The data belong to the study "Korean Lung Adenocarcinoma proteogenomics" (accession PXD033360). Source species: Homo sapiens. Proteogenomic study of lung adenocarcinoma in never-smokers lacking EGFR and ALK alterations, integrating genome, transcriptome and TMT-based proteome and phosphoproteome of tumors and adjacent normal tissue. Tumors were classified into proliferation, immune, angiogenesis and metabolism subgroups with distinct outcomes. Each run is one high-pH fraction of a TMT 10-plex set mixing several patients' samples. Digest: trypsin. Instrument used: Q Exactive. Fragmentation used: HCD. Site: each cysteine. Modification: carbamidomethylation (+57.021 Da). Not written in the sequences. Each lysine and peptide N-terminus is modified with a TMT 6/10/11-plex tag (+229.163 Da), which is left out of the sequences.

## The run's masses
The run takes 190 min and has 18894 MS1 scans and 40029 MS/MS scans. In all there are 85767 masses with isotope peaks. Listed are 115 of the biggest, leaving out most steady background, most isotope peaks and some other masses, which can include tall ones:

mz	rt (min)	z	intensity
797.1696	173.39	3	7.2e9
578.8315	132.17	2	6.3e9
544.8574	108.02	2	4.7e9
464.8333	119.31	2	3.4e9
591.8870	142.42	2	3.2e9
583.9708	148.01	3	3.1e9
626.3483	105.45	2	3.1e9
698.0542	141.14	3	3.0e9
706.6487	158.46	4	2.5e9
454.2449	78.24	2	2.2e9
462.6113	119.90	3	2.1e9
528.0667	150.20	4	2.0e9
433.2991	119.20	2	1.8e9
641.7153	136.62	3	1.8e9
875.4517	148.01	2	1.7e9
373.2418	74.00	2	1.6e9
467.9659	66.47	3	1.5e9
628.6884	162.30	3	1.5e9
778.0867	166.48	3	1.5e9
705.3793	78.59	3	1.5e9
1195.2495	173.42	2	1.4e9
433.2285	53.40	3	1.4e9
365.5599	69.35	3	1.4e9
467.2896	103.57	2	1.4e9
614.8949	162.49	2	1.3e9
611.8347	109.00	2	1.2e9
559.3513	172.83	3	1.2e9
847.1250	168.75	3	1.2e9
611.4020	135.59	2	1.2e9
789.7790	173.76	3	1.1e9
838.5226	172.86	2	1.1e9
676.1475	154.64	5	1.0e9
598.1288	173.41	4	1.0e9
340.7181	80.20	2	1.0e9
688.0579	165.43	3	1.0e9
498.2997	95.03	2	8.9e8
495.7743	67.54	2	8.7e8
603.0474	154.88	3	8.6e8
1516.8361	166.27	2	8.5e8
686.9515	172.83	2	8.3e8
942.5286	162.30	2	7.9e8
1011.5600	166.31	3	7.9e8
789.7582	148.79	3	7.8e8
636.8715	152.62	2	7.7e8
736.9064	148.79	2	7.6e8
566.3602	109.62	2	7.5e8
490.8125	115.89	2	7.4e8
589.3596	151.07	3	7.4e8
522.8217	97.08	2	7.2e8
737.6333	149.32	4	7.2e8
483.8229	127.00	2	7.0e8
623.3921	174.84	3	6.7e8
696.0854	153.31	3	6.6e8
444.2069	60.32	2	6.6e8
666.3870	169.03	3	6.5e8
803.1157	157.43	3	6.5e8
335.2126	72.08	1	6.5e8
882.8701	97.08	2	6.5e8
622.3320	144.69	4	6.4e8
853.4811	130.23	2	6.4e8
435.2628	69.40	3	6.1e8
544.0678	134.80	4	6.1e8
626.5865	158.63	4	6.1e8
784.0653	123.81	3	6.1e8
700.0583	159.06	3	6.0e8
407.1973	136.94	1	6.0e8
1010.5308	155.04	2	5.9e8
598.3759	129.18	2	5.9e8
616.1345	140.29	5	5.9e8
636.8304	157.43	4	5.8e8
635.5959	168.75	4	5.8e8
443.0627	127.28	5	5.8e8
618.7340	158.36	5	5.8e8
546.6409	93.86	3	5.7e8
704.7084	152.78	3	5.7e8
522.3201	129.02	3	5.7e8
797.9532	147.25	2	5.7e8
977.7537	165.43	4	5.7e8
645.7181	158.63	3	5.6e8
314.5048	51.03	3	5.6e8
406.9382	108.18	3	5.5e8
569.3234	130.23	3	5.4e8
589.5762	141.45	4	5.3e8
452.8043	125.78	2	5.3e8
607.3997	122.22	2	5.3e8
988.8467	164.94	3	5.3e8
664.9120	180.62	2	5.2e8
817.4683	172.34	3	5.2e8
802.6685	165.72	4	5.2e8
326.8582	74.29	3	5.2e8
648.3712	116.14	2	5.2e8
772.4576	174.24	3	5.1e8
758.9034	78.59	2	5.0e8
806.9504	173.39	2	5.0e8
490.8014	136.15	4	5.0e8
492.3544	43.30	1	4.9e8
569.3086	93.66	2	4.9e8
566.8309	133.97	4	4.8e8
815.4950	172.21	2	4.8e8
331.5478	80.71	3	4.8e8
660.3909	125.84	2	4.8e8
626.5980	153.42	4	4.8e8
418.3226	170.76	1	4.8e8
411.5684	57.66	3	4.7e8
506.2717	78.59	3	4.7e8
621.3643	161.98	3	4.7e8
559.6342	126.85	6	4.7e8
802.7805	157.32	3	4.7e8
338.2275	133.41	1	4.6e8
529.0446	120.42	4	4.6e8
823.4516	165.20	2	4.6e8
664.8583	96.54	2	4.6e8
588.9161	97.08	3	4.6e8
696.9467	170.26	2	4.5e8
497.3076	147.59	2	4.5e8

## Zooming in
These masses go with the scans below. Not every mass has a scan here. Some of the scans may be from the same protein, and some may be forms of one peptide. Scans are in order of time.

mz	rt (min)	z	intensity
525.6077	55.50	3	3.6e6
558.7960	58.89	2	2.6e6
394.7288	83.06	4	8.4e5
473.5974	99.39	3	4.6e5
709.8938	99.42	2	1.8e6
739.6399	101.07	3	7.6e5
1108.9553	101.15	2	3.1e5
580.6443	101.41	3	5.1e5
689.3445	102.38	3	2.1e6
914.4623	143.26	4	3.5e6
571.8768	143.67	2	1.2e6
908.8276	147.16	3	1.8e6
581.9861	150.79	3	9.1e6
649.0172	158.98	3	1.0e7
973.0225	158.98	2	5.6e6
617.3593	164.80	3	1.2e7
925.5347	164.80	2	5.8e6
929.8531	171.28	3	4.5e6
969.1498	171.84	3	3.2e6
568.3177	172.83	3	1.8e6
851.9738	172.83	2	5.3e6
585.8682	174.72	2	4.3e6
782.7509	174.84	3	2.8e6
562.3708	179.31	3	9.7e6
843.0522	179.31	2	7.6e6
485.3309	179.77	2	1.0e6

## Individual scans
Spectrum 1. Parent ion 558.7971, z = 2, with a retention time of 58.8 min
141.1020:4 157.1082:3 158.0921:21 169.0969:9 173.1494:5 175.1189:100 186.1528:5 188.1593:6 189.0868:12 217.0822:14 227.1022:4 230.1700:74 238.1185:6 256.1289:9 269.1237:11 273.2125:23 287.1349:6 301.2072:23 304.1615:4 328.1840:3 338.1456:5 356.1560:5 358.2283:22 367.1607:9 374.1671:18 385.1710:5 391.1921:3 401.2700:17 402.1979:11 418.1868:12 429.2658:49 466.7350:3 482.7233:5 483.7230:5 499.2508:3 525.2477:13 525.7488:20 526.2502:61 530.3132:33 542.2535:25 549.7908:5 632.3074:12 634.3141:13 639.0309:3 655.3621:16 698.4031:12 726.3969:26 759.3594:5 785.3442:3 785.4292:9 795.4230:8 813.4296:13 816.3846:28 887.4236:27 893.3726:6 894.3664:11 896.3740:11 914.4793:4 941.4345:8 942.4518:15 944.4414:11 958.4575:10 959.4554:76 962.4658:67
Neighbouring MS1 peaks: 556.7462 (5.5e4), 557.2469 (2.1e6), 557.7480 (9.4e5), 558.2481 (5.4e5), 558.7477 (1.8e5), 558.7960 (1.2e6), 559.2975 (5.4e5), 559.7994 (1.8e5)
Possible peptides:
- AGAEPASER: very strong, 98%
Ion assignments: 157.1082 (y1-H2O) | 158.0921 (y1-NH3) | 175.1189 (y1) | 230.1700 (cleaved tag) | 238.1185 (int(PAS-H2O)) | 256.1289 (int(PAS)) | 273.2125 (a1) | 287.1349 (y2-NH3) | 301.2072 (b1) | 304.1615 (y2) | 358.2283 (b2) | 374.1671 (y3-NH3) | 385.1710 (int(EPAS)) | 391.1921 (y3) | 401.2700 (a3) | 429.2658 (b3) | 542.2535 (y5-NH3) | 549.7908 (prec-H2O(2+)) | 655.3621 (b5) | 698.4031 (a6) | 726.3969 (b6) | 759.3594 (y7) | 795.4230 (b7-H2O) | 813.4296 (b7) | 816.3846 (y8)

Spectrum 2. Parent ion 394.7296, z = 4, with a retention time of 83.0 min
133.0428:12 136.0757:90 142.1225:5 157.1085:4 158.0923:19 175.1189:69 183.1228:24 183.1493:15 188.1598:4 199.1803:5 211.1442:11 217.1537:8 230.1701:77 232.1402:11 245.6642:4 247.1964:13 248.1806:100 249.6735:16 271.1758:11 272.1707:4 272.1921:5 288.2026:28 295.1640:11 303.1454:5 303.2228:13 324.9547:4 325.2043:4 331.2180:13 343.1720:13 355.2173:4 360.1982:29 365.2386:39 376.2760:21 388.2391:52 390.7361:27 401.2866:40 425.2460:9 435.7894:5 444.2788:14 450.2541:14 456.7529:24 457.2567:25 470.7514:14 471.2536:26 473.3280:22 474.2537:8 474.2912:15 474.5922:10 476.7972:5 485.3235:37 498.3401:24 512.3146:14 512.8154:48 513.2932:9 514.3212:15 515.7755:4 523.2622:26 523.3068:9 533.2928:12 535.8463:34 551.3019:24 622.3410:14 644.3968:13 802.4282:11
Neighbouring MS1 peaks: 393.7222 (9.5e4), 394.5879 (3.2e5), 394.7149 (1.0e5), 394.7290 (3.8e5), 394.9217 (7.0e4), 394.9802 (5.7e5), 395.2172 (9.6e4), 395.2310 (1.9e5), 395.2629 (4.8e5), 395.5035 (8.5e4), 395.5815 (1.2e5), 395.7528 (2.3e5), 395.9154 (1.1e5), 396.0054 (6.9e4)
Possible peptides:
- TGYAYRHPLIR: very strong, 99%
Ion assignments: 136.0757 (Imm-Y) | 157.1085 (y1-H2O) | 158.0923 (y1-NH3) | 175.1189 (y1) | 230.1701 (cleaved tag) | 249.6735 (y4(2+)) | 271.1758 (y2-NH3) | 288.2026 (y2) | 303.2228 (a1) | 331.2180 (b1) | 388.2391 (b2) | 401.2866 (y3) | 471.2536 (b6(2+)) | 498.3401 (y4) | 523.3068 (a3) | 533.2928 (b3-H2O) | 551.3019 (b3) | 622.3410 (b4)

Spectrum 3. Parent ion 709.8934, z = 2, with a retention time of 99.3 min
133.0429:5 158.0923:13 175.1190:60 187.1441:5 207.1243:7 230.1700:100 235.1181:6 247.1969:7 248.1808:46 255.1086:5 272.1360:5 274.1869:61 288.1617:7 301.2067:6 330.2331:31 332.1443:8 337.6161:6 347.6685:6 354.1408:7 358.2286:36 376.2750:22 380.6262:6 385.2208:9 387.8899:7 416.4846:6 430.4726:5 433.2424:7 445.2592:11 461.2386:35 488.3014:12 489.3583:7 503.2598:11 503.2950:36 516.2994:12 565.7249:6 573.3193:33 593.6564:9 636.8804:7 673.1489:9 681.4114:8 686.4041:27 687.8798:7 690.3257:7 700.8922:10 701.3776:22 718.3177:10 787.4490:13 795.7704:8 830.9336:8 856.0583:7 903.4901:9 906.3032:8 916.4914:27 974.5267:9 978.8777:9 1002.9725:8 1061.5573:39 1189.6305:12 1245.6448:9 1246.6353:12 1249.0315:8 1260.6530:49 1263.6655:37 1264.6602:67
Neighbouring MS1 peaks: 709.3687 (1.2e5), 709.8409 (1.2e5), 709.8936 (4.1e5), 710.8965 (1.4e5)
Possible peptides:
- QSAGLTETLNR: very strong, 99%
Ion assignments: 158.0923 (y1-NH3) | 175.1190 (y1) | 230.1700 (cleaved tag) | 272.1360 (y2-NH3) | 330.2331 (a1) | 332.1443 (int(TET)) | 358.2286 (b1) | 385.2208 (y3-NH3) | 445.2592 (b2) | 488.3014 (a3) | 503.2950 (y4) | 516.2994 (b3) | 573.3193 (b4) | 686.4041 (b5) | 700.8922 (prec-H2O(2+)) | 701.3776 (prec-NH3(2+)) | 787.4490 (b6) | 903.4901 (y8) | 916.4914 (b7) | 974.5267 (y9) | 1061.5573 (y10)

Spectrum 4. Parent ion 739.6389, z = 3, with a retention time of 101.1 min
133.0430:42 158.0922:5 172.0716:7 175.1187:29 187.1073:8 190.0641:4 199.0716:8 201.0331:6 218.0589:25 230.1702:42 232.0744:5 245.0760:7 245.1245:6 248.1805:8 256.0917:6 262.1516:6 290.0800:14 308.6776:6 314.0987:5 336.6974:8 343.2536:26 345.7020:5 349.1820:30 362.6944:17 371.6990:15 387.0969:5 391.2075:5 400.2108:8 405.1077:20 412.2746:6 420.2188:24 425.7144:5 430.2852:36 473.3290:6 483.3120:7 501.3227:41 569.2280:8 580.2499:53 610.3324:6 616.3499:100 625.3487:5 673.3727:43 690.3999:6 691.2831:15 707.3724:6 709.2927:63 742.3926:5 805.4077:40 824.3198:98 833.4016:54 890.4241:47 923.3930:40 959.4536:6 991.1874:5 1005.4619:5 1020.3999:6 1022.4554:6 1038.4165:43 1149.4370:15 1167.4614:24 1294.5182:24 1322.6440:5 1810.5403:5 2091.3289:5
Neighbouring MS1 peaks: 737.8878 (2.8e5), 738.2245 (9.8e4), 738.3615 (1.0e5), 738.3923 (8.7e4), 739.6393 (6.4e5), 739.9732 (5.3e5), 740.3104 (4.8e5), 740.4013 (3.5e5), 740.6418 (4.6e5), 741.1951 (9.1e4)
Possible peptides:
- LSADGCGCEDVDECASSR: very strong, 99%
Ion assignments: 133.0430 (Imm-C(cam)) | 158.0922 (y1-NH3) | 175.1187 (y1) | 190.0641 (int(GC-CO)) | 218.0589 (int(GC)) | 230.1702 (cleaved tag) | 232.0744 (int(CA)) | 245.0760 (int(ED)) | 245.1245 (y2-NH3) | 262.1516 (y2) | 290.0800 (int(CE)) | 343.2536 (b1) | 349.1820 (y3) | 387.0969 (int(CED-H2O)) | 405.1077 (int(CED)) | 412.2746 (b2-H2O) | 420.2188 (y4) | 430.2852 (b2) | 473.3290 (a3) | 483.3120 (b3-H2O) | 501.3227 (b3) | 580.2499 (y5) | 616.3499 (b4) | 673.3727 (b5) | 691.2831 (y6-H2O) | 709.2927 (y6) | 805.4077 (a6) | 824.3198 (y7) | 833.4016 (b6) | 890.4241 (b7) | 923.3930 (y8) | 1020.3999 (y9-H2O) | 1038.4165 (y9) | 1149.4370 (y10-H2O) | 1167.4614 (y10) | 1294.5182 (b10)

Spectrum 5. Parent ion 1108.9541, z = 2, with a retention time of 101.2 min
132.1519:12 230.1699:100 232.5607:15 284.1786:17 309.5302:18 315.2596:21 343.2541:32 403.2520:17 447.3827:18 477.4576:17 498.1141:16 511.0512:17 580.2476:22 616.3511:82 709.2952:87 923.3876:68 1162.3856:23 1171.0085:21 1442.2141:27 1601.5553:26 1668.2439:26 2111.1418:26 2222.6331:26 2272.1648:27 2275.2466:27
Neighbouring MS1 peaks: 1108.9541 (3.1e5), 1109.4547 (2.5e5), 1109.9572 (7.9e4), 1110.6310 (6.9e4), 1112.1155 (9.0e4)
The same neutral mass as scan 4, at another charge and at about the same time. Recurring here: scan 4's b1, b4, y5, y6 and y8.
Possible peptides:
- LSADGCGCEDVDECASSR: strong, 90%
Ion assignments: 230.1699 (cleaved tag) | 315.2596 (a1) | 343.2541 (b1) | 580.2476 (y5) | 616.3511 (b4) | 709.2952 (y6) | 923.3876 (y8) | 1601.5553 (y14)

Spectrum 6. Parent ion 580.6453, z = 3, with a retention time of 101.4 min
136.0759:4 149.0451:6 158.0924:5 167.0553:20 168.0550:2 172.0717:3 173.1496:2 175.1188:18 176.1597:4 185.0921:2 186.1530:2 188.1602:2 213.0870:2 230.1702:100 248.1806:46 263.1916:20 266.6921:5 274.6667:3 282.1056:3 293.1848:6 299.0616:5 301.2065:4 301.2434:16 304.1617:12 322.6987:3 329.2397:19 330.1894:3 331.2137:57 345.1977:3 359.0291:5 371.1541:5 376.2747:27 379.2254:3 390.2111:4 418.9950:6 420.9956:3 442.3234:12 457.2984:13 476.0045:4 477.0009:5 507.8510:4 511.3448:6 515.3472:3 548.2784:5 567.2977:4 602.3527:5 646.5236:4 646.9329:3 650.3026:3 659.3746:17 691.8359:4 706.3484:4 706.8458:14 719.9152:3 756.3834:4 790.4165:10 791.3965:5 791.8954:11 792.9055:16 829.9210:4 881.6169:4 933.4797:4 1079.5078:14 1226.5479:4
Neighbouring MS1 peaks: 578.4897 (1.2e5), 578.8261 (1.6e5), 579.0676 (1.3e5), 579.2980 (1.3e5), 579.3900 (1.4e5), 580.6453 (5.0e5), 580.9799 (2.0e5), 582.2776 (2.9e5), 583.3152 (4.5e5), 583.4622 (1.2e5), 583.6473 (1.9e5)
Possible peptides:
- VLCGMSSDERK: very strong, 99%
Ion assignments: 230.1702 (cleaved tag) | 266.6921 (y2(2+)) | 301.2434 (a1) | 322.6987 (y3-NH3(2+)) | 329.2397 (b1) | 331.2137 (y3(2+)) | 376.2747 (y1) | 442.3234 (b2) | 515.3472 (y2-NH3) | 602.3527 (b3) | 659.3746 (b4) | 706.3484 (y10(2+)) | 790.4165 (b5) | 933.4797 (y6-NH3) | 1079.5078 (b8)

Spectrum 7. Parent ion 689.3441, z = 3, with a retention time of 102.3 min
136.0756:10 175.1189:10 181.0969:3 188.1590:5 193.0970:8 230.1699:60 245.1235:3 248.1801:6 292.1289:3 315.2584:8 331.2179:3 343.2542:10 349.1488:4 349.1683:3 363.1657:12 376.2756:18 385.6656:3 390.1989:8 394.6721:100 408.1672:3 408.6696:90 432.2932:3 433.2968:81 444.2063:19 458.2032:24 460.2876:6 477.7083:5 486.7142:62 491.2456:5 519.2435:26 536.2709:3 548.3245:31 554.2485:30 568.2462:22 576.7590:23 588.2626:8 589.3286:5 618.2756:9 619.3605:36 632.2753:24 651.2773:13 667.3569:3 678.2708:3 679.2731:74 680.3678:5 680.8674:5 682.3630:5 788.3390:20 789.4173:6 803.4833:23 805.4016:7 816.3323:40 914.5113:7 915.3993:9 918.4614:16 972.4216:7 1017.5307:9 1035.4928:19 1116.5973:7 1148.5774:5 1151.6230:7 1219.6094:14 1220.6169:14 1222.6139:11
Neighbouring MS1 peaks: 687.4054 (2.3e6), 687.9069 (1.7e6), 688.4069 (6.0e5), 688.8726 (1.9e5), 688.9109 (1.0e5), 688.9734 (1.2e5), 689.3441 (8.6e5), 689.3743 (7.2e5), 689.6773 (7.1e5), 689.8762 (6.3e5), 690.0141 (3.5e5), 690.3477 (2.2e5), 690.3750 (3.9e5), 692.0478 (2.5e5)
Possible peptides:
- CECHVGYQLAADGK: very strong, 99%
Ion assignments: 136.0756 (Imm-Y) | 230.1699 (cleaved tag) | 292.1289 (int(YQ)) | 349.1488 (int(GYQ)) | 376.2756 (y1) | 390.1989 (b1) | 408.6696 (b4(2+)) | 433.2968 (y2) | 458.2032 (b5(2+)) | 477.7083 (b6-H2O(2+)) | 486.7142 (b6(2+)) | 491.2456 (a2) | 519.2435 (b2) | 548.3245 (y3) | 568.2462 (b7(2+)) | 619.3605 (y4) | 632.2753 (b8(2+)) | 651.2773 (a3) | 679.2731 (b3) | 788.3390 (a4) | 803.4833 (y6) | 816.3323 (b4) | 914.5113 (y7-NH3) | 915.3993 (b5) | 972.4216 (b6) | 1151.6230 (y9)
Likely co-fragmented peptide: ITESEEVVSR (2+, m/z 689.38): 175.1189 (y1) | 460.2876 (y4) | 589.3286 (y5) | 789.4173 (b5) | 805.4016 (y7) | 918.4614 (b6) | 1017.5307 (b7) | 1035.4928 (y9) | 1116.5973 (b8)

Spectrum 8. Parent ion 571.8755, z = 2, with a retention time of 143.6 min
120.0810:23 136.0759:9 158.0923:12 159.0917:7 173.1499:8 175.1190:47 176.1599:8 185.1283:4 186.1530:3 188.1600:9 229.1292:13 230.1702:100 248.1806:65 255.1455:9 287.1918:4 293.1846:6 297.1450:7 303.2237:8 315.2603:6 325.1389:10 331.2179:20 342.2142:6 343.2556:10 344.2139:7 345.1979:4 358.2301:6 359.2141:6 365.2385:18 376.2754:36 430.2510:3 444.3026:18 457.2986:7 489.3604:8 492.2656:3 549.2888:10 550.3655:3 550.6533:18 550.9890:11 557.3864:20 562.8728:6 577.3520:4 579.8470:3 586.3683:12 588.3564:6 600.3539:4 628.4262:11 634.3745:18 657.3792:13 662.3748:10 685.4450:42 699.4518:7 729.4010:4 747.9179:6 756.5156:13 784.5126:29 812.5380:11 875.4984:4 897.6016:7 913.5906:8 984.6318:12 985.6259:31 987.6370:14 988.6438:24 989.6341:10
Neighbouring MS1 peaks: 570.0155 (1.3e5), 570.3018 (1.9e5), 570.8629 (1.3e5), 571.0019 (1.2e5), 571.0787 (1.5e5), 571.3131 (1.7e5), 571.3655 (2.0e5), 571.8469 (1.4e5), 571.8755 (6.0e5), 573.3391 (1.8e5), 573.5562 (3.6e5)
Possible peptides:
- TLLAGVIAR: very strong, 99%
Ion assignments: 158.0923 (y1-NH3) | 175.1190 (y1) | 229.1292 (y2-NH3) | 230.1702 (cleaved tag) | 303.2237 (a1) | 331.2179 (b1) | 342.2142 (y3-NH3) | 444.3026 (b2) | 557.3864 (b3) | 562.8728 (prec-H2O(2+)) | 586.3683 (y6) | 628.4262 (b4) | 685.4450 (b5) | 699.4518 (y7) | 756.5156 (a6) | 784.5126 (b6) | 812.5380 (y8) | 897.6016 (b7)

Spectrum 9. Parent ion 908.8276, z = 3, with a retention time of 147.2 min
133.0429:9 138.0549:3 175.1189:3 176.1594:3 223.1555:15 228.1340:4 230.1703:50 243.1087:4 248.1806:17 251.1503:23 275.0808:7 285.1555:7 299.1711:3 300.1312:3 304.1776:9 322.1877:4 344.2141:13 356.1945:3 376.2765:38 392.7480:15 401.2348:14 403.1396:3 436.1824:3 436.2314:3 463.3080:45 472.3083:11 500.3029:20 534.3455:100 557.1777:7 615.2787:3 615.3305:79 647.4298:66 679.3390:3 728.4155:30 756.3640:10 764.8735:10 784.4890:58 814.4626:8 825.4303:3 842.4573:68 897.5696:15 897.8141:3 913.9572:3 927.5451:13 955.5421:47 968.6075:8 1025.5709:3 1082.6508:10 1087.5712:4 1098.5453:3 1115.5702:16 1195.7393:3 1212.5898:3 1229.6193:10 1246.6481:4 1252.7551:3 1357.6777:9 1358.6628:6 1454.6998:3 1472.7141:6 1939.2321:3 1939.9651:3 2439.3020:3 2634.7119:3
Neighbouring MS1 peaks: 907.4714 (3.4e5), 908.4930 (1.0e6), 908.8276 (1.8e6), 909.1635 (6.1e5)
Possible peptides:
- NGVDINICNQNGLNALHLASK picked at isotope +1: very strong, 99%
Ion assignments: 133.0429 (Imm-C(cam)) | 223.1555 (y2-H2O(2+)) | 228.1340 (int(IN)) | 230.1703 (cleaved tag) | 243.1087 (int(NQ)) | 251.1503 (int(LH)) | 275.0808 (int(CN)) | 285.1555 (int(NGL)) | 299.1711 (int(LNA)) | 300.1312 (int(QNG)) | 322.1877 (int(ALH)) | 344.2141 (b1) | 356.1945 (int(GLNA)) | 376.2765 (y1) | 392.7480 (y5(2+)) | 401.2348 (b2) | 403.1396 (int(CNQ)) | 436.2314 (int(NALH)) | 463.3080 (y2) | 472.3083 (a3) | 500.3029 (b3) | 534.3455 (y3) | 615.3305 (b4) | 647.4298 (y4) | 728.4155 (b5) | 784.4890 (y5) | 814.4626 (a6) | 825.4303 (b6-NH3) | 842.4573 (b6) | 897.5696 (y6) | 927.5451 (a7) | 955.5421 (b7) | 968.6075 (y7) | 1082.6508 (y8) | 1087.5712 (a8) | 1098.5453 (b8-NH3) | 1115.5702 (b8) | 1195.7393 (y9) | 1212.5898 (b9-NH3) | 1229.6193 (b9) | 1252.7551 (y10) | 1357.6777 (b10) | 1454.6998 (b11-NH3)

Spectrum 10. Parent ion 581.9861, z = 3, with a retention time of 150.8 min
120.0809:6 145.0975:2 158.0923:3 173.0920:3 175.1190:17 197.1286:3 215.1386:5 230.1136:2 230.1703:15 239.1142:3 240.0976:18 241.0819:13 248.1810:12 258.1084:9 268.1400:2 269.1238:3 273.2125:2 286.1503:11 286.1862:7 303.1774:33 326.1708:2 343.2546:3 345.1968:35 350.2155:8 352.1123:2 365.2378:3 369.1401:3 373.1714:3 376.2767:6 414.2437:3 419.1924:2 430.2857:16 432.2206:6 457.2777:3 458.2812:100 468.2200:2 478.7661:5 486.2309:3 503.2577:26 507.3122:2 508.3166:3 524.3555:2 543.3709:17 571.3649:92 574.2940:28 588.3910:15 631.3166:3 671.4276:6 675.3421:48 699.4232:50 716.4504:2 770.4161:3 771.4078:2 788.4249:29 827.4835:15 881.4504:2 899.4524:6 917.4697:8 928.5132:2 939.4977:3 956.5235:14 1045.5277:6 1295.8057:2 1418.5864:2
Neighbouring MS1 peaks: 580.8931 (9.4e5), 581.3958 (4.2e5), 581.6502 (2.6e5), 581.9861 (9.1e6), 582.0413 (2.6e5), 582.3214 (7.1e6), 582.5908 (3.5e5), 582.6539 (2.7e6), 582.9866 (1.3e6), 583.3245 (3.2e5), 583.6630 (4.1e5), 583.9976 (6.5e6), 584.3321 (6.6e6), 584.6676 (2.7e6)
Possible peptides:
- DLLQQELTAAEQR: very strong, 99%
Ion assignments: 145.0975 (int(TA-CO)) | 158.0923 (y1-NH3) | 173.0920 (int(TA)) | 175.1190 (y1) | 197.1286 (int(LT-H2O)) | 215.1386 (int(LT)) | 230.1136 (int(QE-CO)) | 230.1703 (cleaved tag) | 240.0976 (int(QE-H2O)) | 258.1084 (int(QE)) | 286.1503 (y2-NH3) | 303.1774 (y2) | 345.1968 (b1) | 373.1714 (int(TAAE)) | 430.2857 (a2) | 432.2206 (y3) | 458.2812 (b2) | 486.2309 (y4-NH3) | 503.2577 (y4) | 543.3709 (a3) | 571.3649 (b3) | 574.2940 (y5) | 671.4276 (a4) | 675.3421 (y6) | 699.4232 (b4) | 770.4161 (y7-H2O) | 788.4249 (y7) | 827.4835 (b5) | 899.4524 (y8-H2O) | 917.4697 (y8) | 939.4977 (b6-NH3) | 956.5235 (b6) | 1045.5277 (y9)

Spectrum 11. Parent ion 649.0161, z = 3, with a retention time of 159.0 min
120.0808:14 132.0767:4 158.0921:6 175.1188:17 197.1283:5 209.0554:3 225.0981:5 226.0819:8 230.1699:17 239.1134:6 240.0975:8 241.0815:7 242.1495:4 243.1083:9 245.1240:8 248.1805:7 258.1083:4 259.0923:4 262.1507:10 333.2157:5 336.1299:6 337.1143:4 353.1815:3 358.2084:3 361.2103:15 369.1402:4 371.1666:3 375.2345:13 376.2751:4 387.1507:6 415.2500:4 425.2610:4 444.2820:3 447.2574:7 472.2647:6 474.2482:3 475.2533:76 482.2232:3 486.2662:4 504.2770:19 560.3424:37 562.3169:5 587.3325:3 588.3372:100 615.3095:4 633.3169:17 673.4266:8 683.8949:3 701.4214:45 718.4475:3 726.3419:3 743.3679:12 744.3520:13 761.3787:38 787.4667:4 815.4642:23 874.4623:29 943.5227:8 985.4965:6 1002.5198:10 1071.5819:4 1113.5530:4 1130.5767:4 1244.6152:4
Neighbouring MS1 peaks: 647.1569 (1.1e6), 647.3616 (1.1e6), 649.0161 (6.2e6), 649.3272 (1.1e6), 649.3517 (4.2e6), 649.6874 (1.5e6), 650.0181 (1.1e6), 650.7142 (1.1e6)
Possible peptides:
- MNLLNQQIQEELSR: very strong, 99%
Ion assignments: 158.0921 (y1-NH3) | 175.1188 (y1) | 230.1699 (cleaved tag) | 240.0975 (int(QE-H2O)) | 241.0815 (int(EE-H2O)) | 242.1495 (int(QI)) | 243.1083 (int(NQ)) | 245.1240 (y2-NH3) | 258.1083 (int(QE)) | 259.0923 (int(EE)) | 262.1507 (y2) | 333.2157 (a1) | 358.2084 (y3-NH3) | 361.2103 (b1) | 369.1402 (int(QEE-H2O)) | 371.1666 (int(NQQ)) | 375.2345 (y3) | 387.1507 (int(QEE)) | 447.2574 (a2) | 475.2533 (b2) | 486.2662 (y4-H2O) | 504.2770 (y4) | 560.3424 (a3) | 588.3372 (b3) | 615.3095 (y5-H2O) | 633.3169 (y5) | 673.4266 (a4) | 701.4214 (b4) | 743.3679 (y6-H2O) | 744.3520 (y6-NH3) | 761.3787 (y6) | 787.4667 (a5) | 815.4642 (b5) | 874.4623 (y7) | 943.5227 (b6) | 985.4965 (y8-NH3) | 1002.5198 (y8) | 1071.5819 (b7) | 1113.5530 (y9-NH3) | 1130.5767 (y9) | 1244.6152 (y10)

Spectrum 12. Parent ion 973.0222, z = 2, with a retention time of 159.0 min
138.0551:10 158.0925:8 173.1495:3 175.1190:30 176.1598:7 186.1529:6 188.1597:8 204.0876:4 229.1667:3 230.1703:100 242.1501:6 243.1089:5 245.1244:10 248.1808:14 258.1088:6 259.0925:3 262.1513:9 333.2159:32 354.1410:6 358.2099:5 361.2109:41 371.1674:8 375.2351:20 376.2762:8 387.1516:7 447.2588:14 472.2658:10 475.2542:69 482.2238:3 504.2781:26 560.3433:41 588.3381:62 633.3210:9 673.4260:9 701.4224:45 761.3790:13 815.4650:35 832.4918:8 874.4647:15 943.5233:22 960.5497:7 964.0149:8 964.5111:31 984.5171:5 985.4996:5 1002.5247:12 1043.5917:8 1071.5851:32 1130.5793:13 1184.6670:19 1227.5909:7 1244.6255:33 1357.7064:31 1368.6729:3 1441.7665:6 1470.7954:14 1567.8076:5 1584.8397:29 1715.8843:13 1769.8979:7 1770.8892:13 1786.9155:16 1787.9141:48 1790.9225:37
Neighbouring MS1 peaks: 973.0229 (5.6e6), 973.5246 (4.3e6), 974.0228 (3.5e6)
The same neutral mass as scan 11, at another charge and at about the same time. Shared peaks include scan 11's y3, y4, y5, y6, y7, y8, y9 and y10.
Possible peptides:
- MNLLNQQIQEELSR: very strong, 99%
Ion assignments: 158.0925 (y1-NH3) | 175.1190 (y1) | 230.1703 (cleaved tag) | 242.1501 (int(QI)) | 243.1089 (int(NQ)) | 245.1244 (y2-NH3) | 258.1088 (int(QE)) | 259.0925 (int(EE)) | 262.1513 (y2) | 333.2159 (a1) | 358.2099 (y3-NH3) | 361.2109 (b1) | 371.1674 (int(NQQ)) | 375.2351 (y3) | 387.1516 (int(QEE)) | 447.2588 (a2) | 475.2542 (b2) | 504.2781 (y4) | 560.3433 (a3) | 588.3381 (b3) | 633.3210 (y5) | 673.4260 (a4) | 701.4224 (b4) | 761.3790 (y6) | 815.4650 (b5) | 874.4647 (y7) | 943.5233 (b6) | 964.0149 (prec-H2O(2+)) | 964.5111 (prec-NH3(2+)) | 984.5171 (y8-H2O) | 985.4996 (y8-NH3) | 1002.5247 (y8) | 1043.5917 (a7) | 1071.5851 (b7) | 1130.5793 (y9) | 1184.6670 (b8) | 1227.5909 (y10-NH3) | 1244.6255 (y10) | 1357.7064 (y11) | 1441.7665 (b10) | 1470.7954 (y12) | 1567.8076 (y13-NH3) | 1584.8397 (y13)

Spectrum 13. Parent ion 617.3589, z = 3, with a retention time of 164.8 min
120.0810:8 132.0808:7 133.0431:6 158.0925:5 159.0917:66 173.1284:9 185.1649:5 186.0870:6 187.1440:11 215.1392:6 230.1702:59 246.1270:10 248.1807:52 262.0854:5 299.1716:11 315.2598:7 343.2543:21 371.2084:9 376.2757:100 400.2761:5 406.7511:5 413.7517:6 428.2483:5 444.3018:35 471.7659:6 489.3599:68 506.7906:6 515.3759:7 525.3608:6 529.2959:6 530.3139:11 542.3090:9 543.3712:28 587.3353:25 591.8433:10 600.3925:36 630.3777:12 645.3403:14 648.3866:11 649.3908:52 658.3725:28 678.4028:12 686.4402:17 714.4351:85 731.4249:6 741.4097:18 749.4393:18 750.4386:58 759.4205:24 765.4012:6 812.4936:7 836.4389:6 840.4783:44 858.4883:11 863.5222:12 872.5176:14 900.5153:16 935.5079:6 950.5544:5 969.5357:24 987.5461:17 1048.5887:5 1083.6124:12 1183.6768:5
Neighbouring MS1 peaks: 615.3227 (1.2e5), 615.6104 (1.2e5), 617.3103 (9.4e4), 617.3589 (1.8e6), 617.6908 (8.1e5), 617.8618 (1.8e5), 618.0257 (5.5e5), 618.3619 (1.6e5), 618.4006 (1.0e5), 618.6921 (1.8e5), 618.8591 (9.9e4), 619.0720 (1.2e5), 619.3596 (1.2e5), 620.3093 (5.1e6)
Possible peptides:
- LTVGNWSLTCLK: very strong, 99%
Ion assignments: 133.0431 (Imm-C(cam)) | 159.0917 (Imm-W) | 187.1440 (int(LT-CO)) | 215.1392 (int(LT)) | 230.1702 (cleaved tag) | 262.0854 (int(TC)) | 315.2598 (a1) | 343.2543 (b1) | 376.2757 (y1) | 444.3018 (b2) | 489.3599 (y2) | 515.3759 (a3) | 525.3608 (b3-H2O) | 543.3712 (b3) | 600.3925 (b4) | 649.3908 (y3) | 686.4402 (a5) | 714.4351 (b5) | 750.4386 (y4) | 863.5222 (y5) | 872.5176 (a6) | 900.5153 (b6) | 950.5544 (y6) | 969.5357 (b7-H2O) | 987.5461 (b7) | 1083.6124 (b8-NH3) | 1183.6768 (b9-H2O)

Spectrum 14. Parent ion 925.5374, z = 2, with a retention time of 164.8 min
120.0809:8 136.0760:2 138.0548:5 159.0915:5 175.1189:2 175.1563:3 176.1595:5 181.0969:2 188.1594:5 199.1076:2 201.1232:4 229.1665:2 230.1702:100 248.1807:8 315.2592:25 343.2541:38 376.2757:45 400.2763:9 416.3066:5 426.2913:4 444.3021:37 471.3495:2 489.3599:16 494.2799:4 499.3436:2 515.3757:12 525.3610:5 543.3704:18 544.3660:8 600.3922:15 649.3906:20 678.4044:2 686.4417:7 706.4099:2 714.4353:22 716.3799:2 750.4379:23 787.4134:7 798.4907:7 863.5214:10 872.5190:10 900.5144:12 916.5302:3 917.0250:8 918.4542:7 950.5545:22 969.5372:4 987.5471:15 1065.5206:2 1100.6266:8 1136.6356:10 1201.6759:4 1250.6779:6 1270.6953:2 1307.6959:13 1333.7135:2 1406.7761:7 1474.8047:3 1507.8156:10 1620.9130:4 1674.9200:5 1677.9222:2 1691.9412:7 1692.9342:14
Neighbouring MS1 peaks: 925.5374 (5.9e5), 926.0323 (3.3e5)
Same neutral mass as scan 13, at another charge and at about the same time. The peaks in common include scan 13's b6, b7, y1, y2, y3, y4, y5 and y6.
Possible peptides:
- LTVGNWSLTCLK: very strong, 99%
Ion assignments: 159.0915 (Imm-W) | 201.1232 (int(TV)) | 230.1702 (cleaved tag) | 315.2592 (a1) | 343.2541 (b1) | 376.2757 (y1) | 416.3066 (a2) | 426.2913 (b2-H2O) | 444.3021 (b2) | 471.3495 (y2-H2O) | 489.3599 (y2) | 515.3757 (a3) | 525.3610 (b3-H2O) | 543.3704 (b3) | 600.3922 (b4) | 649.3906 (y3) | 686.4417 (a5) | 714.4353 (b5) | 750.4379 (y4) | 863.5214 (y5) | 872.5190 (a6) | 900.5144 (b6) | 916.5302 (prec-H2O(2+)) | 917.0250 (prec-NH3(2+)) | 950.5545 (y6) | 969.5372 (b7-H2O) | 987.5471 (b7) | 1100.6266 (b8) | 1136.6356 (y7) | 1201.6759 (b9) | 1250.6779 (y8) | 1307.6959 (y9) | 1406.7761 (y10) | 1474.8047 (b11) | 1507.8156 (y11)

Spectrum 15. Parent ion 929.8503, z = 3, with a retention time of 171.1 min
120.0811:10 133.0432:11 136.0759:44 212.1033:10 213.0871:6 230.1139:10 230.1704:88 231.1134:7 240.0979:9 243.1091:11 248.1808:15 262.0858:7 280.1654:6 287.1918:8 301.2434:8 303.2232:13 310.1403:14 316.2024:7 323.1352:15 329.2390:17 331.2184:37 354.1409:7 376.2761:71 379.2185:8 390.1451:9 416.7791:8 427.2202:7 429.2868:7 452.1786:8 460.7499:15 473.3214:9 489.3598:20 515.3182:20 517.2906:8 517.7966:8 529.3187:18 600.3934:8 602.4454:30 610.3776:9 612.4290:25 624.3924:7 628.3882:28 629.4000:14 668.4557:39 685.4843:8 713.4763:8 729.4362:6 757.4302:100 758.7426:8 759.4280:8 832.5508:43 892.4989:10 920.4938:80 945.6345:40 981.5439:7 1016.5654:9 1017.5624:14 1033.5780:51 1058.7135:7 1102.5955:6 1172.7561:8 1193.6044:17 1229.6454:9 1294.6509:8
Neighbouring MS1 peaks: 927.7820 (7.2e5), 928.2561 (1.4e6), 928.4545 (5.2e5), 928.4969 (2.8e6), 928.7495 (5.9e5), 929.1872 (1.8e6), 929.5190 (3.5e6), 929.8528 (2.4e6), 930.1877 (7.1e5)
Possible peptides:
- TPTVEYICTQQNILFM(ox)LLK picked at isotope +1: strong, 95%
Ion assignments: 120.0811 (Imm-F) | 133.0432 (Imm-C(cam)) | 136.0759 (Imm-Y) | 212.1033 (int(TQ-H2O)) | 230.1139 (int(TQ)) | 230.1704 (cleaved tag) | 243.1091 (int(QN)) | 262.0858 (int(CT)) | 303.2232 (a1) | 331.2184 (b1) | 376.2761 (y1) | 390.1451 (int(CTQ)) | 427.2202 (int(PTVE)) | 489.3598 (y2) | 529.3187 (b3) | 600.3934 (a4) | 602.4454 (y3) | 610.3776 (b4-H2O) | 628.3882 (b4) | 685.4843 (y4-CH4SO) | 729.4362 (a5) | 757.4302 (b5) | 832.5508 (y5-CH4SO) | 892.4989 (a6) | 920.4938 (b6) | 945.6345 (y6-CH4SO) | 1033.5780 (b7) | 1058.7135 (y7-CH4SO) | 1172.7561 (y8-CH4SO) | 1193.6044 (b8) | 1294.6509 (b9)

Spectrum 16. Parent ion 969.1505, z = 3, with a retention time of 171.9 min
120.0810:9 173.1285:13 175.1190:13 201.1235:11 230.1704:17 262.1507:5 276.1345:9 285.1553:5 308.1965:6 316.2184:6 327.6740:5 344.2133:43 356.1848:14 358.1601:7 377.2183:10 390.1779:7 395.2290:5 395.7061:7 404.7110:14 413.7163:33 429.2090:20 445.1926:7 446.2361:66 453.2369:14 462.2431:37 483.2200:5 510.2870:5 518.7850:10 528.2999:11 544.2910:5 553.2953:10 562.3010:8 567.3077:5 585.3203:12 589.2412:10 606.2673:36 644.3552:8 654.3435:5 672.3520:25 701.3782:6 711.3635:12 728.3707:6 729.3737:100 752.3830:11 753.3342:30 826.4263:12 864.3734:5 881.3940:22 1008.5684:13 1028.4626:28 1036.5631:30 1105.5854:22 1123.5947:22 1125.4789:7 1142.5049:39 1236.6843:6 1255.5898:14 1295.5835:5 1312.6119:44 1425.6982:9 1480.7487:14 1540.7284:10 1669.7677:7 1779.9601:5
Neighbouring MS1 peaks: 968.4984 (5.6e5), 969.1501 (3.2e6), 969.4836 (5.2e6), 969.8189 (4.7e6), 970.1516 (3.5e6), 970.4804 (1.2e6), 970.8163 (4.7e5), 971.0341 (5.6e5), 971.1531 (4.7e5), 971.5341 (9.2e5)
Possible peptides:
- NPSGSGPPLSIEDLGLNFQFCPSSR: very strong, 99%
Ion assignments: 120.0810 (Imm-F) | 173.1285 (int(LS-CO)) | 175.1190 (y1) | 201.1235 (int(LS)) | 230.1704 (cleaved tag) | 262.1507 (y2) | 276.1345 (int(FQ)) | 285.1553 (int(GLN)) | 308.1965 (int(PPL)) | 316.2184 (a1) | 344.2133 (b1) | 358.1601 (int(IED)) | 390.1779 (int(NFQ)) | 395.2290 (int(PPLS)) | 429.2090 (y4-NH3) | 445.1926 (int(SIED)) | 446.2361 (y4) | 483.2200 (int(PSGSGP)) | 510.2870 (b3-H2O) | 528.2999 (b3) | 567.3077 (b4-H2O) | 585.3203 (b4) | 589.2412 (y5-NH3) | 606.2673 (y5) | 644.3552 (a5) | 654.3435 (b5-H2O) | 672.3520 (b5) | 701.3782 (a6) | 711.3635 (b6-H2O) | 729.3737 (b6) | 753.3342 (y6) | 826.4263 (b7) | 864.3734 (y7-NH3) | 881.3940 (y7) | 1008.5684 (a9) | 1028.4626 (y8) | 1036.5631 (b9) | 1105.5854 (b10-H2O) | 1123.5947 (b10) | 1125.4789 (y9-NH3) | 1142.5049 (y9) | 1236.6843 (b11) | 1255.5898 (y10) | 1295.5835 (y11-NH3) | 1312.6119 (y11) | 1425.6982 (y12) | 1480.7487 (b13) | 1540.7284 (y13) | 1669.7677 (y14)

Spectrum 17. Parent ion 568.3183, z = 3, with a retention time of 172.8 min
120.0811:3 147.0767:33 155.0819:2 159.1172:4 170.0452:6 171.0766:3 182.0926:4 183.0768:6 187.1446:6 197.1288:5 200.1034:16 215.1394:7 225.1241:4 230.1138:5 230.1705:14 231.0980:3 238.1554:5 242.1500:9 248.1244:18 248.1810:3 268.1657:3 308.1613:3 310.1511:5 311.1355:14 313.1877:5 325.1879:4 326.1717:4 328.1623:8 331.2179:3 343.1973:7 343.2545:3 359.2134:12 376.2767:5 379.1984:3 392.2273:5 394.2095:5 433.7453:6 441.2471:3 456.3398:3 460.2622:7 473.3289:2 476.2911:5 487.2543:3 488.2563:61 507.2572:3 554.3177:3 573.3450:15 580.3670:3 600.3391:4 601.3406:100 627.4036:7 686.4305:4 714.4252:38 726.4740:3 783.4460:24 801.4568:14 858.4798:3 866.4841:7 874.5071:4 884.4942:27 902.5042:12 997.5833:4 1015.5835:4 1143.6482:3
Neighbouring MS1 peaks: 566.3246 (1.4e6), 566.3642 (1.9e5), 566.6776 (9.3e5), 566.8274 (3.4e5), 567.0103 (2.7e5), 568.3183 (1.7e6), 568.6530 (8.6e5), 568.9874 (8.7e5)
Possible peptides:
- EELISTLQAQLTQ: very strong, 99%
Ion assignments: 147.0767 (y1) | 187.1446 (int(TL-CO)) | 197.1288 (int(TL-H2O)) | 200.1034 (int(QA)) | 215.1394 (int(TL)) | 230.1138 (y2-H2O) | 230.1705 (cleaved tag) | 231.0980 (y2-NH3) | 242.1500 (int(LQ)) | 248.1244 (y2) | 313.1877 (int(LQA)) | 328.1623 (int(QAQ)) | 331.2179 (a1) | 343.1973 (y3-H2O) | 359.2134 (b1) | 441.2471 (int(LQAQ)) | 460.2622 (a2) | 488.2563 (b2) | 573.3450 (a3) | 601.3406 (b3) | 686.4305 (a4) | 714.4252 (b4) | 783.4460 (b5-H2O) | 801.4568 (b5) | 874.5071 (a6) | 884.4942 (b6-H2O) | 902.5042 (b6) | 997.5833 (b7-H2O) | 1015.5835 (b7) | 1143.6482 (b8)

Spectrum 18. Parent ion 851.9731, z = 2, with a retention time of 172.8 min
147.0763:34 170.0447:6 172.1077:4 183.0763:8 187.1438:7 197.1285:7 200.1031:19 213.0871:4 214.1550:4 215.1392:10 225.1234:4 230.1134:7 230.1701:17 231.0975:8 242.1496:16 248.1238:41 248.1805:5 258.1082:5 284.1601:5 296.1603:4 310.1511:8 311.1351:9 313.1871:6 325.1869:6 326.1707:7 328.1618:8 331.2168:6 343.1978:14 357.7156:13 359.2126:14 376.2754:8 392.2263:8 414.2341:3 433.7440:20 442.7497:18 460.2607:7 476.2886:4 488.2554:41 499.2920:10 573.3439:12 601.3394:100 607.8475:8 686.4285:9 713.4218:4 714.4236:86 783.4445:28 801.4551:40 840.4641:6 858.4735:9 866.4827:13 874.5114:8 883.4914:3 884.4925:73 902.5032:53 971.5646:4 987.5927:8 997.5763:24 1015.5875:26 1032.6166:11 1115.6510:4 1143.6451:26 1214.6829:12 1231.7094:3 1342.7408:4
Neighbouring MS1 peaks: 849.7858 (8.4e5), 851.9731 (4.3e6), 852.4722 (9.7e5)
The same neutral mass as scan 17, in a different charge state and at about the same time. Shared peaks include scan 17's b3, b4, b5, b6, b7, b8, y1 and y2.
Possible peptides:
- EELISTLQAQLTQ: very strong, 99%
Ion assignments: 147.0763 (y1) | 172.1077 (int(QA-CO)) | 187.1438 (int(TL-CO)) | 197.1285 (int(TL-H2O)) | 200.1031 (int(QA)) | 214.1550 (int(LQ-CO)) | 215.1392 (int(TL)) | 230.1134 (y2-H2O) | 230.1701 (cleaved tag) | 231.0975 (y2-NH3) | 242.1496 (int(LQ)) | 248.1238 (y2) | 313.1871 (int(LQA)) | 328.1618 (int(QAQ)) | 331.2168 (a1) | 343.1978 (y3-H2O) | 359.2126 (b1) | 414.2341 (int(TLQA)) | 460.2607 (a2) | 488.2554 (b2) | 573.3439 (a3) | 601.3394 (b3) | 686.4285 (a4) | 714.4236 (b4) | 783.4445 (b5-H2O) | 801.4551 (b5) | 874.5114 (a6) | 884.4925 (b6-H2O) | 902.5032 (b6) | 987.5927 (a7) | 997.5763 (b7-H2O) | 1015.5875 (b7) | 1115.6510 (a8) | 1143.6451 (b8) | 1214.6829 (b9) | 1342.7408 (b10)

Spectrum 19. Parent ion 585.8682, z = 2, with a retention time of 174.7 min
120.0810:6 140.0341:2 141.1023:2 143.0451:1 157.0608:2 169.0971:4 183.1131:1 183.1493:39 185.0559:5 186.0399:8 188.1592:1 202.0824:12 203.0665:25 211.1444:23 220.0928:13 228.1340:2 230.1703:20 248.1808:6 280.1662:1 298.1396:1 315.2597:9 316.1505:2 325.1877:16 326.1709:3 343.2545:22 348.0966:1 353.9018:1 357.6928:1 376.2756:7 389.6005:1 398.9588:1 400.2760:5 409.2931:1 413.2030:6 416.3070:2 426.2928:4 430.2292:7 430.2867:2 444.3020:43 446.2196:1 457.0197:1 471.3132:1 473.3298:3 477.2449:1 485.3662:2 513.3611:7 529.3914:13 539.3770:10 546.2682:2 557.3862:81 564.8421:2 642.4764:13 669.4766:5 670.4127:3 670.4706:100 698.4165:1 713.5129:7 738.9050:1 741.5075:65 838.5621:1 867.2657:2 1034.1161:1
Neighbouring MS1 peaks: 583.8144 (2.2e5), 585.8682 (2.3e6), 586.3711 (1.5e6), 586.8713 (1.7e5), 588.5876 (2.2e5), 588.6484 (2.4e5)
Possible peptides:
- LTLLAPLNS: very strong, 99%
Ion assignments: 141.1023 (int(AP-CO)) | 169.0971 (int(AP)) | 183.1493 (int(PL-CO)) | 202.0824 (y2-H2O) | 203.0665 (y2-NH3) | 211.1444 (int(PL)) | 220.0928 (y2) | 228.1340 (int(LN)) | 230.1703 (cleaved tag) | 315.2597 (a1) | 316.1505 (y3-NH3) | 325.1877 (int(PLN)) | 343.2545 (b1) | 413.2030 (y4-NH3) | 416.3070 (a2) | 426.2928 (b2-H2O) | 430.2292 (y4) | 444.3020 (b2) | 529.3914 (a3) | 539.3770 (b3-H2O) | 557.3862 (b3) | 642.4764 (a4) | 670.4706 (b4) | 713.5129 (a5) | 741.5075 (b5) | 838.5621 (b6)

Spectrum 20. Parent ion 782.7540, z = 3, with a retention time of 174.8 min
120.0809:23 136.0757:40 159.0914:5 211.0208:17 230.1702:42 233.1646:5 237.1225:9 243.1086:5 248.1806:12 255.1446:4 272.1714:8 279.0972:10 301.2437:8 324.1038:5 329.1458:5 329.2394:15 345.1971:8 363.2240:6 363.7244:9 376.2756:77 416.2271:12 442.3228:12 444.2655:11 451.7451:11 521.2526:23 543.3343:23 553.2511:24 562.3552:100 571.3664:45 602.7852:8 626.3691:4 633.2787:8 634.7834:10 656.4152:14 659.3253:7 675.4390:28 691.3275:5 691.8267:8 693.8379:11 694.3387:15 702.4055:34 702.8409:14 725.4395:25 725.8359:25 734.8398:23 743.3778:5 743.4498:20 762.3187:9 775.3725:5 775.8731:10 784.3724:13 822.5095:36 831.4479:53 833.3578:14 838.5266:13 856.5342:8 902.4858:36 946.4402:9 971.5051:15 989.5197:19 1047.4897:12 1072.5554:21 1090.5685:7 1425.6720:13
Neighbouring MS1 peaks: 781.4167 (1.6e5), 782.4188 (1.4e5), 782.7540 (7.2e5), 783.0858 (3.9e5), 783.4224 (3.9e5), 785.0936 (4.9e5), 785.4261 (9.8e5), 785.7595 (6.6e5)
Possible peptides:
- VLEMEASTYDGVFIWK: very strong, 99%
Ion assignments: 120.0809 (Imm-F) | 136.0757 (Imm-Y) | 159.0914 (Imm-W) | 230.1702 (cleaved tag) | 279.0972 (int(YD)) | 301.2437 (a1) | 329.2394 (b1) | 376.2756 (y1) | 442.3228 (b2) | 562.3552 (y2) | 571.3664 (b3) | 675.4390 (y3) | 702.4055 (b4) | 822.5095 (y4) | 831.4479 (b5) | 902.4858 (b6) | 971.5051 (b7-H2O) | 989.5197 (b7) | 1072.5554 (b8-H2O) | 1090.5685 (b8) | 1425.6720 (b11)

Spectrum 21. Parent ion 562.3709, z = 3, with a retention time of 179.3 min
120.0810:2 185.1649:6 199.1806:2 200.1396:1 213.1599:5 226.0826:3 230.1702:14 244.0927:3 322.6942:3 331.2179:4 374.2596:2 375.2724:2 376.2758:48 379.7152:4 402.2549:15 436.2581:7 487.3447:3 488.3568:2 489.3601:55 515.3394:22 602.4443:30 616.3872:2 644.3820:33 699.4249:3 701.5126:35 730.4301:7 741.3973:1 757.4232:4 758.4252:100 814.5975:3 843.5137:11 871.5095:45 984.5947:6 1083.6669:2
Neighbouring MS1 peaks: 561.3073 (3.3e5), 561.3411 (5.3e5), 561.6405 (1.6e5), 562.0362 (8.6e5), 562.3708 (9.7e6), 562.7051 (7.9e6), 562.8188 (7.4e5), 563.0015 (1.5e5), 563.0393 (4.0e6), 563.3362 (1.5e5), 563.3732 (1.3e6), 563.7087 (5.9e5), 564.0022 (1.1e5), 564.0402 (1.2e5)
Possible peptides:
- TALENLIVLLK: very strong, 99%
Ion assignments: 185.1649 (int(IV-CO)) | 213.1599 (int(IV)) | 226.0826 (int(EN-H2O)) | 230.1702 (cleaved tag) | 244.0927 (int(EN)) | 331.2179 (b1) | 374.2596 (a2) | 376.2758 (y1) | 402.2549 (b2) | 487.3447 (a3) | 489.3601 (y2) | 515.3394 (b3) | 602.4443 (y3) | 616.3872 (a4) | 644.3820 (b4) | 701.5126 (y4) | 730.4301 (a5) | 741.3973 (b5-NH3) | 758.4252 (b5) | 814.5975 (y5) | 843.5137 (a6) | 871.5095 (b6) | 984.5947 (b7) | 1083.6669 (b8)

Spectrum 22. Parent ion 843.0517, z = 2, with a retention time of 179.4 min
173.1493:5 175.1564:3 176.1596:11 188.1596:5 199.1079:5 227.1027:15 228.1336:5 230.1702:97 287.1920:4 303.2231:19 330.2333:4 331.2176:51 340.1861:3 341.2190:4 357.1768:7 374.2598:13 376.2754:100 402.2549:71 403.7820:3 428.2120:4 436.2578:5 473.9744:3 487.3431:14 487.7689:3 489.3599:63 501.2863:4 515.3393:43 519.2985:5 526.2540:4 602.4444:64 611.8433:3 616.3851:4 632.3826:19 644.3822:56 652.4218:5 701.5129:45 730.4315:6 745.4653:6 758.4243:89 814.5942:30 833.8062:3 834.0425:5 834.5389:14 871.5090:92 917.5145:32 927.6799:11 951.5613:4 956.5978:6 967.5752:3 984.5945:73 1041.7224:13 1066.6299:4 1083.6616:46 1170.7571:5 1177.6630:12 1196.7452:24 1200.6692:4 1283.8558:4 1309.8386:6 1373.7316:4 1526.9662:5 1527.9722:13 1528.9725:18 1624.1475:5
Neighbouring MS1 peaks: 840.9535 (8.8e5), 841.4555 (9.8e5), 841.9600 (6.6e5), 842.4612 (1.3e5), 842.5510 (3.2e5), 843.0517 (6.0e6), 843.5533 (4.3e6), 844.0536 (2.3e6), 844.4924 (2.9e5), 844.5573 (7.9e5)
Same neutral mass as scan 21, at another charge and at about the same time. Recurring here: that scan's b6, b7, b8, y1, y2, y3, y4 and y5.
Possible peptides:
- TALENLIVLLK: very strong, 99%
Ion assignments: 228.1336 (int(NL)) | 230.1702 (cleaved tag) | 303.2231 (a1) | 331.2176 (b1) | 341.2190 (int(NLI)) | 357.1768 (int(LEN)) | 374.2598 (a2) | 376.2754 (y1) | 402.2549 (b2) | 428.2120 (int(ALEN)) | 487.3431 (a3) | 489.3599 (y2) | 515.3393 (b3) | 602.4444 (y3) | 616.3851 (a4) | 644.3822 (b4) | 701.5129 (y4) | 730.4315 (a5) | 758.4243 (b5) | 814.5942 (y5) | 834.0425 (prec-H2O(2+)) | 834.5389 (prec-NH3(2+)) | 871.5090 (b6) | 927.6799 (y6) | 956.5978 (a7) | 967.5752 (b7-NH3) | 984.5945 (b7) | 1041.7224 (y7) | 1066.6299 (b8-NH3) | 1083.6616 (b8) | 1170.7571 (y8) | 1196.7452 (b9) | 1283.8558 (y9) | 1309.8386 (b10)

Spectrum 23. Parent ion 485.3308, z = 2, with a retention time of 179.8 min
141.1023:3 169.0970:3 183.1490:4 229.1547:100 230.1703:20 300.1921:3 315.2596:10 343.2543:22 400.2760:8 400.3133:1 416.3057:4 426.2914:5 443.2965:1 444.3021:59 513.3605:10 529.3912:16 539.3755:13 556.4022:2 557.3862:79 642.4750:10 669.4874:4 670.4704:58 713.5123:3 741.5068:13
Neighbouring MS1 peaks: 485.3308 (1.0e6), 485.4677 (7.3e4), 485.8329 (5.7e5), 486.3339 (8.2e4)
Relative to scan 19, this peptide measures about 201.07 Da lighter. Recurring here: scan 19's b1, b2, b3, b4 and b5. Shifted by that mass: scan 19's y4 to 229.1547 (y2 here).
Possible peptides:
- LTLLAPL: strong, 90%
Ion assignments: 141.1023 (int(AP-CO)) | 169.0970 (int(AP)) | 229.1547 (y2) | 230.1703 (cleaved tag) | 300.1921 (y3) | 315.2596 (a1) | 343.2543 (b1) | 416.3057 (a2) | 426.2914 (b2-H2O) | 444.3021 (b2) | 529.3912 (a3) | 539.3755 (b3-H2O) | 557.3862 (b3) | 642.4750 (a4) | 670.4704 (b4) | 713.5123 (a5) | 741.5068 (b5)

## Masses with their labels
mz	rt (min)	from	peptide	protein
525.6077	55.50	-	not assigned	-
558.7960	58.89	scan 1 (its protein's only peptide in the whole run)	AGAEPASER	KNG1 (or a close relative) (rests on one peptide)
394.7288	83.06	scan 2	TGYAYRHPLIR	ADD3
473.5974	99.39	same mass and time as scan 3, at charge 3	QSAGLTETLNR	TGFBI
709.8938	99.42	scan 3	QSAGLTETLNR	TGFBI
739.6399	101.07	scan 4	LSADGCGCEDVDECASSR	MEGF6
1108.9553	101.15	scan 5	LSADGCGCEDVDECASSR	MEGF6
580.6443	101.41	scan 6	VLCGMSSDERK	HECTD1
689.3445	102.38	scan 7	CECHVGYQLAADGK	MEGF6
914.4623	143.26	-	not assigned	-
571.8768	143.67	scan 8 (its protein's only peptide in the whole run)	TLLAGVIAR	PEX1 (rests on one peptide)
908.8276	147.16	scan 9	NGVDINICNQNGLNALHLASK picked at isotope +1	ANK3
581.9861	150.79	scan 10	DLLQQELTAAEQR	GOLGB1
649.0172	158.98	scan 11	MNLLNQQIQEELSR	GOLGB1
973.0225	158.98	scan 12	MNLLNQQIQEELSR	GOLGB1
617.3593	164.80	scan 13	LTVGNWSLTCLK	HECTD1
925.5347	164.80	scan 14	LTVGNWSLTCLK	HECTD1
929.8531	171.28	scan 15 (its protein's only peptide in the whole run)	TPTVEYICTQQNILFM(ox)LLK picked at isotope +1	CAB39 (rests on one peptide)
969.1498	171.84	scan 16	NPSGSGPPLSIEDLGLNFQFCPSSR	HECTD1
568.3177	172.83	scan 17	EELISTLQAQLTQ	GOLGB1
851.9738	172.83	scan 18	EELISTLQAQLTQ	GOLGB1
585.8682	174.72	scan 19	LTLLAPLNS	TGFBI
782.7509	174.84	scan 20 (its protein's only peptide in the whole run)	VLEMEASTYDGVFIWK	TRAF2 (rests on one peptide)
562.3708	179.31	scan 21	TALENLIVLLK	HECTD1
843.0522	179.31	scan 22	TALENLIVLLK	HECTD1
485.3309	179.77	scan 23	LTLLAPL	TGFBI (or a close relative)

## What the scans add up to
- Scans 3, 19 and 23: 3 peptides of Transforming growth factor-beta-induced protein ig-h3 (TGFBI, Q15582). These scans cover residues 410-418 and 523-533 of its 683 residues. 1 of the peptides could also come from a close relative.
- Scans 4, 5 and 7: 2 peptides of Multiple epidermal growth factor-like domains protein 6 (MEGF6, O75095). These scans cover residues 268-281 and 403-420 of its 1541 residues.
- Scans 6, 13, 14, 16, 21 and 22: 4 peptides of E3 ubiquitin-protein ligase HECTD1 (HECTD1, Q9ULT8). These scans cover residues 753-764, 891-901, 2395-2419 and 2526-2536 of its 2610 residues.
- Scans 10, 11, 12, 17 and 18: 3 peptides of Golgin subfamily B member 1 (GOLGB1, Q14789). These scans cover residues 157-169, 276-288 and 1894-1907 of its 3259 residues.